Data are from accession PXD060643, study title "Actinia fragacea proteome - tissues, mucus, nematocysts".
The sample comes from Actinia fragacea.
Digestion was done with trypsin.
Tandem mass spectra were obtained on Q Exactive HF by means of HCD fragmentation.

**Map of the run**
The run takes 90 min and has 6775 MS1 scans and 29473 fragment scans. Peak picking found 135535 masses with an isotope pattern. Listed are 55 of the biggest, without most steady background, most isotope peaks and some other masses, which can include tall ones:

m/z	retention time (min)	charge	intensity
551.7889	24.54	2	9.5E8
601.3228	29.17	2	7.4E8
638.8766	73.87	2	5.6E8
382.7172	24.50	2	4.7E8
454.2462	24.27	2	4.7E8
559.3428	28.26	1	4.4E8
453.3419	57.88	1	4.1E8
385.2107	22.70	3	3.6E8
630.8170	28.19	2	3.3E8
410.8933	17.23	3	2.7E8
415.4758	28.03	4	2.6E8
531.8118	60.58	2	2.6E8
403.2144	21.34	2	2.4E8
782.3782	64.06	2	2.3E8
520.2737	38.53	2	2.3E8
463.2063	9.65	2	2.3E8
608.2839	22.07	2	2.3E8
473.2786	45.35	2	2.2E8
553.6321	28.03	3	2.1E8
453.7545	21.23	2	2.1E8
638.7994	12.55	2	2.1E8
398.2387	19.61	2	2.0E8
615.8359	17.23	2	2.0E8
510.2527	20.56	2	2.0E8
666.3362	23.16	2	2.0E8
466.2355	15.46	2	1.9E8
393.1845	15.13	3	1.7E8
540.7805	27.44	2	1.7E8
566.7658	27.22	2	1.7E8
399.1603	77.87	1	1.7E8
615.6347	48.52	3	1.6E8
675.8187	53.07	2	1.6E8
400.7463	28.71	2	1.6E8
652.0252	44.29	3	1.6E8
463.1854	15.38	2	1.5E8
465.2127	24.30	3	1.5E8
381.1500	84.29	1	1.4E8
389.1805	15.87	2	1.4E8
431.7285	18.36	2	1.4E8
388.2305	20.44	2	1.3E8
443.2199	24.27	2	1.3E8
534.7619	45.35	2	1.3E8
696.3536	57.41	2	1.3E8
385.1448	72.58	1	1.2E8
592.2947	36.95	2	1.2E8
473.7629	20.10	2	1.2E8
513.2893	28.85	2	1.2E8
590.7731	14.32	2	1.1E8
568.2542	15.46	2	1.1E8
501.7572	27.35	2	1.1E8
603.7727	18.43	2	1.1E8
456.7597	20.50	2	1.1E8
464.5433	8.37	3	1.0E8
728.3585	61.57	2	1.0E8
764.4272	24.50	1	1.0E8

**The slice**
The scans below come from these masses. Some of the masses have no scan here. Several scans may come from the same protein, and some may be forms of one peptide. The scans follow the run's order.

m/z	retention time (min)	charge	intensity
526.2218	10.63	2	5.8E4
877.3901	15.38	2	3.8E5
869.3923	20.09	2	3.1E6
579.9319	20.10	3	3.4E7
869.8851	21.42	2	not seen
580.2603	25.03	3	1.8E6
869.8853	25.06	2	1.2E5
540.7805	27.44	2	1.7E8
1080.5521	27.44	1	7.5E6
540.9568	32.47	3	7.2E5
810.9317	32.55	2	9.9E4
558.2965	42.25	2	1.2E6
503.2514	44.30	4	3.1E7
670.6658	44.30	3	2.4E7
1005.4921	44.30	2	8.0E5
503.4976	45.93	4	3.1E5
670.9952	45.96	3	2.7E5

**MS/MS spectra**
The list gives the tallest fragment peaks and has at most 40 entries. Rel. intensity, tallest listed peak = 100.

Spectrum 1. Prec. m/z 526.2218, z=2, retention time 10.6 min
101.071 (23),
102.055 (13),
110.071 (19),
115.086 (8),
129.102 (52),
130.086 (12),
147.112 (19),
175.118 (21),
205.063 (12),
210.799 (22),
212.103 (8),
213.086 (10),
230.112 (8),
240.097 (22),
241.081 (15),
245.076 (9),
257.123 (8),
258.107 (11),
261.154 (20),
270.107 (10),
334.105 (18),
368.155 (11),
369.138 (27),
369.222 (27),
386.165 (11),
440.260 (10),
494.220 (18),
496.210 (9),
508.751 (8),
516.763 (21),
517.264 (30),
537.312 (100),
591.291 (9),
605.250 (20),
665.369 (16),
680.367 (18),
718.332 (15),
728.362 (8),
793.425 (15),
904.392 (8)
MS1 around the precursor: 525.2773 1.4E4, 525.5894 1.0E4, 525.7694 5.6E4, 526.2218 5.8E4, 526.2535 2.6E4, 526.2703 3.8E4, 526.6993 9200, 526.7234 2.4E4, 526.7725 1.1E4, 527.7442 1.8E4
Fragment assignments: 147.11 [y1 +K] | 261.15 [y2 +N] | 605.25 [y5 +DND] | 718.33 [y6 +I] | 904.39 [y8 +GE] | 205.06 [b2 +M[+15.9949]G] | 334.11 [b3 +E] | 129.10 [y1-18] | 130.09 [y1-17] | 270.11 [b3-64] | 494.22 [p-64^2+] | 102.06 [imm(E)]
First choice: M[+15.9949]GEIDNDNK (prob. 0.99)
Another precursor seems to contribute: QEQQPAPPR, 2+, precursor 525.77. Ions: 175.12 [y1] | 258.11 [b2] | 369.22 [y3] | 386.17 [b3] | 440.26 [y4] | 537.31 [y5] | 665.37 [y6] | 793.43 [y7]

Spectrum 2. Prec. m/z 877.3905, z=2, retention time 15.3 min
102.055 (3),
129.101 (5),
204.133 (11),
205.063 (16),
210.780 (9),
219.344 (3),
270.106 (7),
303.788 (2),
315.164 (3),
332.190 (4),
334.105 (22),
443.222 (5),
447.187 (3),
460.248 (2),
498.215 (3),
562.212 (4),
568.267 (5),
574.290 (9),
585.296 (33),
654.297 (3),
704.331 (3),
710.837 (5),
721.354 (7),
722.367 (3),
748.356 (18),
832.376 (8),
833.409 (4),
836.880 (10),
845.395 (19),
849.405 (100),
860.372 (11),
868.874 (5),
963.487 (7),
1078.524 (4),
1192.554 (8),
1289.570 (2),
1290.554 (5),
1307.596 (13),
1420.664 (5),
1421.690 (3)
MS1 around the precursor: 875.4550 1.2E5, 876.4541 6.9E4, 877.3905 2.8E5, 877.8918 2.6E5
Against scan 1, the neutral mass is about 702.34 Da heavier. Recurring here: that scan's b2 and b3. Shifted by that mass: that scan's y2 to 963.49 (y8 here), y5 to 1307.60 (y11 here), y6 to 1420.66 (y12 here).
Fragment assignments: 204.13 [y2 +GK] | 332.19 [y3 +Q] | 460.25 [y4 +Q] | 574.29 [y5 +N] | 721.35 [y6 +F] | 963.49 [y8 +NK] | 1078.52 [y9 +D] | 1192.55 [y10 +N] | 1307.60 [y11 +D] | 654.30 [y11^2+] | 1420.66 [y12 +I] | 710.84 [y12^2+] | 205.06 [b2 +M[+15.9949]G] | 334.11 [b3 +E] | 447.19 [b4 +I] | 562.21 [b5 +D] | 129.10 [y1-18] | 315.16 [y3-17] | 443.22 [y4-17] | 704.33 [y6-17] | 1289.57 [y11-18] | 1290.55 [y11-17] | 270.11 [b3-64] | 498.22 [b5-64] | 868.87 [p-17^2+] | 102.06 [imm(E)]
First choice: M[+15.9949]GEIDNDNKFNQQGK (prob. 0.99)

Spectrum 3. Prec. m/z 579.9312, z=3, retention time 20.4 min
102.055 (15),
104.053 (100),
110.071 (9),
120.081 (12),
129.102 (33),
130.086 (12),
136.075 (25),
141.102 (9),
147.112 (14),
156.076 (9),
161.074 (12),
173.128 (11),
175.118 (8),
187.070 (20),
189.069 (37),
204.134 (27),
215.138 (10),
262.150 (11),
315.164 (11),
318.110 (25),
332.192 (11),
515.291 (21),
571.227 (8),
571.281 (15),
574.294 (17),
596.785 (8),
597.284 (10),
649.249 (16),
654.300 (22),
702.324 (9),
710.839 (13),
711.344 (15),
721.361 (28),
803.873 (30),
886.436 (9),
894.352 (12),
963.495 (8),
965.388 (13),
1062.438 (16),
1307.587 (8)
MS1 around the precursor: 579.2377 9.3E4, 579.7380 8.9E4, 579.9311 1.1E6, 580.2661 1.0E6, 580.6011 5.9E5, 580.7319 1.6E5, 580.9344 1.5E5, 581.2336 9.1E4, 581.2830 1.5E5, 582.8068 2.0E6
Compared with scan 2, this peptide measures about 15.99 Da lighter. The peaks in common include scan 2's y2, y3, y5, y6, y8, y11, y11^2+ and y12^2+. Moved by the same mass: scan 2's b2 to 189.07, b3 to 318.11.
Fragment assignments: 147.11 [y1 +K] | 204.13 [y2 +G] | 332.19 [y3 +Q] | 574.29 [y5 +NQ] | 721.36 [y6 +F] | 963.50 [y8 +NK] | 596.79 [y10^2+ +ND] | 1307.59 [y11 +D] | 654.30 [y11^2+] | 710.84 [y12^2+ +I] | 803.87 [y14^2+ +GE] | 189.07 [b2 +MG] | 318.11 [b3 +E] | 129.10 [y1-18] | 130.09 [y1-17] | 315.16 [y3-17] | 702.32 [y12-17^2+] | 161.07 [a2] | 187.07 [int. GE] | 102.06 [imm(E)] | 104.05 [imm(M)] | 120.08 [imm(F)] | 597.28 [y10^2+ isotope] | 711.34 [y12^2+ isotope]
First choice: MGEIDNDNKFNQQGK (prob. 0.99)

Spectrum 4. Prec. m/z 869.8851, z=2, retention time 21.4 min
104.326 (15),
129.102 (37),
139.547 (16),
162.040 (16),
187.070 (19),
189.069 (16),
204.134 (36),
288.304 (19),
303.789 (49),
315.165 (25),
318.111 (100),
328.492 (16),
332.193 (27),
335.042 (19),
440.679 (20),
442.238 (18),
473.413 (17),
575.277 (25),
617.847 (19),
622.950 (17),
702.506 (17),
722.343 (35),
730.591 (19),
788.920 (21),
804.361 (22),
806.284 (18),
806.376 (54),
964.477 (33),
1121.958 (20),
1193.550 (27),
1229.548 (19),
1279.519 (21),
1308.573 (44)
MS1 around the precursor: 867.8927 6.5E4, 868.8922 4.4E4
Compared with scan 3, the neutral mass is about 0.98 Da heavier. The peaks in common include scan 3's b2, b3, y2 and y3. Shifted by that mass, divided by the ion's charge: that scan's y5 to 575.28, y6 to 722.34, y8 to 964.48, y11 to 1308.57, y14^2+ to 804.36.
Fragment assignments: 204.13 [y2 +GK] | 332.19 [y3 +Q] | 575.28 [y5 +N[+0.9840]Q] | 722.34 [y6 +F] | 964.48 [y8 +NK] | 1193.55 [y10 +ND] | 1308.57 [y11 +D] | 804.36 [y14^2+ +GEI] | 189.07 [b2 +MG] | 318.11 [b3 +E] | 1279.52 [b11] | 129.10 [y1-18] | 315.17 [y3-17] | 442.24 [y4-18] | 187.07 [int. GE]
First choice: MGEIDNDNKFN[+0.9840]QQGK (prob. 0.98)

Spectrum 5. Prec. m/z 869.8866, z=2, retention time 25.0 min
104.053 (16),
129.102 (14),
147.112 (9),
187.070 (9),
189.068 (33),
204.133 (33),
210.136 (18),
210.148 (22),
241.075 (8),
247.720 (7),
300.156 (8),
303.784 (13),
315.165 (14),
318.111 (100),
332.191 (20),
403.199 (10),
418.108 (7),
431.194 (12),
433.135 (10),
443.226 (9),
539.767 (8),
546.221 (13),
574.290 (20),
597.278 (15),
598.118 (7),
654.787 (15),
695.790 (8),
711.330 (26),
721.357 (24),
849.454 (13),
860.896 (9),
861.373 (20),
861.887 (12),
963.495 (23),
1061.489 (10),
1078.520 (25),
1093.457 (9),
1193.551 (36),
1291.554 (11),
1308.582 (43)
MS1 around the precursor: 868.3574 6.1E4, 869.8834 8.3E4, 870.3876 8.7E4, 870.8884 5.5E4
The same precursor as scan 4, but 4 min later. A modification may sit on another residue here, which would move the fragments between the two sites. Recurring here: scan 4's b2, b3, y2, y3, y10 and y11.
Fragment assignments: 147.11 [y1 +K] | 204.13 [y2 +G] | 332.19 [y3 +Q] | 574.29 [y5 +NQ] | 721.36 [y6 +F] | 849.45 [y7 +K] | 963.50 [y8 +N] | 1078.52 [y9 +D] | 539.77 [y9^2+] | 1193.55 [y10 +N[+0.9840]] | 597.28 [y10^2+] | 1308.58 [y11 +D] | 654.79 [y11^2+] | 711.33 [y12^2+ +I] | 189.07 [b2 +MG] | 318.11 [b3 +E] | 431.19 [b4 +I] | 546.22 [b5 +D] | 129.10 [y1-18] | 315.17 [y3-17] | 443.23 [y4-17] | 1061.49 [y9-17] | 1291.55 [y11-17] | 403.20 [a4] | 861.37 [p-17^2+] | 187.07 [int. GE] | 300.16 [int. GEI] | 104.05 [imm(M)]
First choice: MGEIDN[+0.9840]DNKFNQQGK (prob. 0.99)

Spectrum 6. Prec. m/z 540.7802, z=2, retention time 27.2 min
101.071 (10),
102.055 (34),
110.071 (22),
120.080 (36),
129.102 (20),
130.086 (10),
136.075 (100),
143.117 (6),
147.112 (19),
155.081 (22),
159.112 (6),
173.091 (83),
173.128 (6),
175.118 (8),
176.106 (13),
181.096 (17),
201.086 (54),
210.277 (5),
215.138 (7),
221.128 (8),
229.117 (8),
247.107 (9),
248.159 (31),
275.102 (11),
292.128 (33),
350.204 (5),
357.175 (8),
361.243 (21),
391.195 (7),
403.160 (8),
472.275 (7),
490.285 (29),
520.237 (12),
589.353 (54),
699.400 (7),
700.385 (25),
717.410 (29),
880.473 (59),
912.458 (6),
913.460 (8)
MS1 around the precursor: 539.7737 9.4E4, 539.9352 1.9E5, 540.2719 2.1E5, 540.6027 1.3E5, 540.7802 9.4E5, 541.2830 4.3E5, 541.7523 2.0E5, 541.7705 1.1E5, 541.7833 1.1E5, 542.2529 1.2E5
Fragment assignments: 147.11 [y1 +K] | 248.16 [y2 +T] | 361.24 [y3 +I] | 490.29 [y4 +E] | 589.35 [y5 +V] | 717.41 [y6 +Q] | 880.47 [y7 +Y] | 201.09 [b2 +AE] | 129.10 [y1-18] | 130.09 [y1-17] | 472.28 [y4-18] | 699.40 [y6-18] | 700.39 [y6-17] | 350.20 [y6-18^2+] | 173.09 [a2] | 215.14 [int. IT] | 229.12 [int. VE] | 292.13 [int. YQ] | 357.18 [int. QVE] | 391.20 [int. YQV] | 520.24 [int. EYQV] | 101.07 [imm(Q)] | 102.06 [imm(E)] | 136.08 [imm(Y)]
First choice: AEYQVEITK (prob. 0.99)

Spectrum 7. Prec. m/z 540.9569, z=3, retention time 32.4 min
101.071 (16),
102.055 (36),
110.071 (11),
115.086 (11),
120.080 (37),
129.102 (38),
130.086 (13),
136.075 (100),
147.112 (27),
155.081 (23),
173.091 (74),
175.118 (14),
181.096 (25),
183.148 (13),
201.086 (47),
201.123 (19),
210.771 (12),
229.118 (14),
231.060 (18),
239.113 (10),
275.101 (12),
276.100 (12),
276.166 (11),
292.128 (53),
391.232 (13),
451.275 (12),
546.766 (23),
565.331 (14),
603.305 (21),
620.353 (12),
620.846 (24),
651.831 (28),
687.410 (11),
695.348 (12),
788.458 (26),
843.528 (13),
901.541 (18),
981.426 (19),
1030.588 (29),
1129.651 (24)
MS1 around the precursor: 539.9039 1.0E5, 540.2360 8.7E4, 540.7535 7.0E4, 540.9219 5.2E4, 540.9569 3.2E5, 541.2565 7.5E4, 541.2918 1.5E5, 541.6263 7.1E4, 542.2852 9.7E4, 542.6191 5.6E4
Compared with scan 6, the neutral mass is about 540.30 Da heavier. Recurring here: that scan's b2 and y1. Moved by the same mass: that scan's y2 to 788.46 (y6 here), y3 to 901.54 (y7 here), y4 to 1030.59 (y8 here), y5 to 1129.65 (y9 here).
Fragment assignments: 147.11 [y1 +K] | 687.41 [y5] | 788.46 [y6 +T] | 901.54 [y7 +I] | 451.28 [y7^2+] | 1030.59 [y8 +E] | 1129.65 [y9 +V] | 565.33 [y9^2+] | 201.09 [b2 +AE] | 129.10 [y1-18] | 130.09 [y1-17] | 620.35 [y10-18^2+] | 620.85 [y10-17^2+] | 173.09 [a2] | 201.12 [int. VE-28] | 229.12 [int. VE] | 292.13 [int. YQ] | 101.07 [imm(Q)] | 102.06 [imm(E)] | 136.08 [imm(Y)]
First choice: AEYQVEITK[+57.0215]LQNK (prob. 0.70)

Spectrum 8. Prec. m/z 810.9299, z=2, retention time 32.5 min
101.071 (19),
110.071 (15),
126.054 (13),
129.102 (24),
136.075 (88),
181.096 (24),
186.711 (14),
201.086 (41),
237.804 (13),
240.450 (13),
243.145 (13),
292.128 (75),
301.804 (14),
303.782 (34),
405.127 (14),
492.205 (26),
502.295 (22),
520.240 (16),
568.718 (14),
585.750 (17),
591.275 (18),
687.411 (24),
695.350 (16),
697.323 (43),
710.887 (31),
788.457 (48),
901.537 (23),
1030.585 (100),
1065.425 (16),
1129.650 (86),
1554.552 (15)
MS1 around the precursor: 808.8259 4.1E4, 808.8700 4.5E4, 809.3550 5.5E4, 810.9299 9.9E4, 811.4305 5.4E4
Compared with scan 6, the neutral mass is about 540.30 Da heavier. Recurring here: that scan's b2. Shifted by that mass: that scan's y1 to 687.41 (y5 here), y2 to 788.46 (y6 here), y3 to 901.54 (y7 here), y4 to 1030.59 (y8 here), y5 to 1129.65 (y9 here).
Fragment assignments: 502.30 [y4] | 687.41 [y5 +K[+57.0215]] | 788.46 [y6 +T] | 901.54 [y7 +I] | 1030.59 [y8 +E] | 1129.65 [y9 +V] | 710.89 [y11^2+ +YQ] | 201.09 [b2 +AE] | 492.21 [b4 +YQ] | 591.28 [b5 +V] | 129.10 [y1-18] | 243.15 [y2-18] | 292.13 [int. YQ] | 520.24 [int. EYQV] | 101.07 [imm(Q)] | 136.08 [imm(Y)]
First choice: AEYQVEITK[+57.0215]LQNK (prob. 0.90)

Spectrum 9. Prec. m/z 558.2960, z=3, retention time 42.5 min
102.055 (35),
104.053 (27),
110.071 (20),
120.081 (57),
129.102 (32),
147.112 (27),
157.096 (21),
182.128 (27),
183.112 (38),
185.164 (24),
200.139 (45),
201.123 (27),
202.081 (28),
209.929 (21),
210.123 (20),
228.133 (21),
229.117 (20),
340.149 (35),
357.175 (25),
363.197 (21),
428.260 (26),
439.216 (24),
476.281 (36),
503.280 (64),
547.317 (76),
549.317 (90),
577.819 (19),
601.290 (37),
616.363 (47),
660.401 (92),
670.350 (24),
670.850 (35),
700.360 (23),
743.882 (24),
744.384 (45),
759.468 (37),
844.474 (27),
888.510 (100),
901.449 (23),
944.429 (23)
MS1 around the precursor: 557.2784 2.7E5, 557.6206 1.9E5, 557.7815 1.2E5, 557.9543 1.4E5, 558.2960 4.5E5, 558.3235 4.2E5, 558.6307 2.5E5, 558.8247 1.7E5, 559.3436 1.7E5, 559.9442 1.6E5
Fragment assignments: 147.11 [y1 +K] | 503.28 [y4 +N[+0.9840]QL] | 616.36 [y5 +L] | 844.47 [y7 +DL] | 601.29 [b6] | 700.36 [b7 +V] | 944.43 [b9 +ED] | 129.10 [y1-18] | 102.06 [imm(E)]
First choice: SKADAQVEDLLN[+0.9840]QLK (prob. 0.75) / SKADAQVEDLLNQ[+0.9840]LK (prob. 0.20)
The doubt is over which residue is modified.

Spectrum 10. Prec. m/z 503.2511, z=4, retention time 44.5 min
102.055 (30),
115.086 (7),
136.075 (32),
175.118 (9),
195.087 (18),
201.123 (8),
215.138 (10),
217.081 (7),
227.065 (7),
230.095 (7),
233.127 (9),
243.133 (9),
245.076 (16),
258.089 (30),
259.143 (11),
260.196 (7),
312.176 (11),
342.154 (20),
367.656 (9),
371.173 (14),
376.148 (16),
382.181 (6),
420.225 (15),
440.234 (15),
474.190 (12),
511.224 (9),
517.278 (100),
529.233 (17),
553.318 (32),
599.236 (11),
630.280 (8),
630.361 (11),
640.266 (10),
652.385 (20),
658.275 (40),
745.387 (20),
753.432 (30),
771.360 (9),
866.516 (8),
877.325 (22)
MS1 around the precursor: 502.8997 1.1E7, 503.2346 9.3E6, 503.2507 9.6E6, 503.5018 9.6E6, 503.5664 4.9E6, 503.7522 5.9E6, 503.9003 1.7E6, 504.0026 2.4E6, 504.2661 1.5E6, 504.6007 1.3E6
Fragment assignments: 175.12 [y1 +R] | 312.18 [y2 +H] | 440.23 [y3 +Q] | 553.32 [y4 +L] | 652.39 [y5 +V] | 753.43 [y6 +T] | 866.52 [y7 +L] | 529.23 [b4] | 658.28 [b5 +E] | 771.36 [b6 +L] | 382.18 [b3-18] | 511.22 [b4-18] | 640.27 [b5-18] | 102.06 [a1] | 630.28 [a5]
First choice: ERNEELEDELTVLQHR (prob. 0.99)
Another precursor seems to contribute: GHFC[+57.0215]PYDIPC[+57.0215]LK, 3+, precursor 502.90. Ions: 195.09 [b2] | 260.20 [y2] | 342.15 [b3] | 420.23 [y3] | 517.28 [y4] | 599.24 [b5] | 630.36 [y5] | 745.39 [y6] | 877.33 [b7]

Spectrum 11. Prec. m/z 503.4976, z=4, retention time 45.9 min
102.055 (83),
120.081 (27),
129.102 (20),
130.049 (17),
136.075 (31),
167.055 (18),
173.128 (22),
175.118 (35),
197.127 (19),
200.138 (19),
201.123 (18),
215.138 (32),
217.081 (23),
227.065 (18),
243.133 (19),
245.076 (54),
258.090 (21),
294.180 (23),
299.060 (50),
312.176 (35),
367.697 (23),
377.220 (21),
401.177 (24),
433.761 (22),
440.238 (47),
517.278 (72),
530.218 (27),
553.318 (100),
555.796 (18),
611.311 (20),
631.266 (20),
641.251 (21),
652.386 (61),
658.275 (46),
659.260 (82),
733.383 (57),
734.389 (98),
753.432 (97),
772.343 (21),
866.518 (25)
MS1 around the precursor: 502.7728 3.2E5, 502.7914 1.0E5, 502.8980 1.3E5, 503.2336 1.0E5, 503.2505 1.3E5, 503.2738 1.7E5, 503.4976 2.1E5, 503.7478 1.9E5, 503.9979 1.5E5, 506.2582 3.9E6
Compared with scan 10, this peptide measures about 0.99 Da heavier. Shared peaks include that scan's y1, y2, y3, y4, y5, y6 and y7. Shifted by that mass: that scan's b4 to 530.22, b5 to 659.26, b6 to 772.34.
Fragment assignments: 175.12 [y1 +R] | 312.18 [y2 +H] | 440.24 [y3 +Q] | 553.32 [y4 +L] | 652.39 [y5 +V] | 753.43 [y6 +T] | 377.22 [y6^2+] | 866.52 [y7 +L] | 433.76 [y7^2+] | 555.80 [y9^2+ +DE] | 401.18 [b3 +ERN[+0.9840]] | 530.22 [b4 +E] | 659.26 [b5 +E] | 772.34 [b6 +L] | 611.31 [y10-18^2+] | 641.25 [b5-18] | 102.06 [a1] | 631.27 [a5] | 173.13 [int. TV-28] | 197.13 [int. LT-18] | 201.12 [int. TV] | 215.14 [int. LT] | 217.08 [int. N[+0.9840]E-28] | 227.07 [int. N[+0.9840]E-18] | 243.13 [int. EL] | 245.08 [int. N[+0.9840]E]
First choice: ERN[+0.9840]EELEDELTVLQHR (prob. 0.95)

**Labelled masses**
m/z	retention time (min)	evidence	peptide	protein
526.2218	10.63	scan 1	M[+15.9949]GEIDNDNK	Major antigen-like (A0A6P8ILG1)
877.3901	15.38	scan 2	M[+15.9949]GEIDNDNKFNQQGK	Major antigen-like (A0A6P8ILG1)
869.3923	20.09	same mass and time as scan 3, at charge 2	MGEIDNDNKFNQQGK	Major antigen-like (A0A6P8ILG1)
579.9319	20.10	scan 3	MGEIDNDNKFNQQGK	Major antigen-like (A0A6P8ILG1)
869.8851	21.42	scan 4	MGEIDNDNKFN[+0.9840]QQGK	Major antigen-like (A0A6P8ILG1)
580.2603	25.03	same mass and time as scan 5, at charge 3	MGEIDN[+0.9840]DNKFNQQGK	Major antigen-like (A0A6P8ILG1)
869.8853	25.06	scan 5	MGEIDN[+0.9840]DNKFNQQGK	Major antigen-like (A0A6P8ILG1)
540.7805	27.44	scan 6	AEYQVEITK	Major antigen-like (A0A6P8ILG1)
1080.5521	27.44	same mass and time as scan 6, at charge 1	AEYQVEITK	Major antigen-like (A0A6P8ILG1)
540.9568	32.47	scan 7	AEYQVEITK[+57.0215]LQNK (uncertain)	Major antigen-like (A0A6P8ILG1), if the peptide is right
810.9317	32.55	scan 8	AEYQVEITK[+57.0215]LQNK	Major antigen-like (A0A6P8ILG1)
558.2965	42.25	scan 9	SKADAQVEDLLN[+0.9840]QLK (site uncertain)	Major antigen-like (A0A6P8ILG1)
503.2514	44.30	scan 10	ERNEELEDELTVLQHR	Major antigen-like (A0A6P8ILG1)
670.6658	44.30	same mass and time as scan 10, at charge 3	ERNEELEDELTVLQHR	Major antigen-like (A0A6P8ILG1)
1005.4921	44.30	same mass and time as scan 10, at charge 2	ERNEELEDELTVLQHR	Major antigen-like (A0A6P8ILG1)
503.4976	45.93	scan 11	ERN[+0.9840]EELEDELTVLQHR	Major antigen-like (A0A6P8ILG1)
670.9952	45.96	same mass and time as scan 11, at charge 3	ERN[+0.9840]EELEDELTVLQHR	Major antigen-like (A0A6P8ILG1)

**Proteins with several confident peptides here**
- Scans 1, 2, 3, 4, 5, 6, 8, 9, 10 and 11: 6 peptides of Major antigen-like (LOC116302485, A0A6P8ILG1, Actinia tenebrosa). These scans cover residues 2623-2666 and 2693-2707 of its 2835 residues. Scan 7 may belong here too.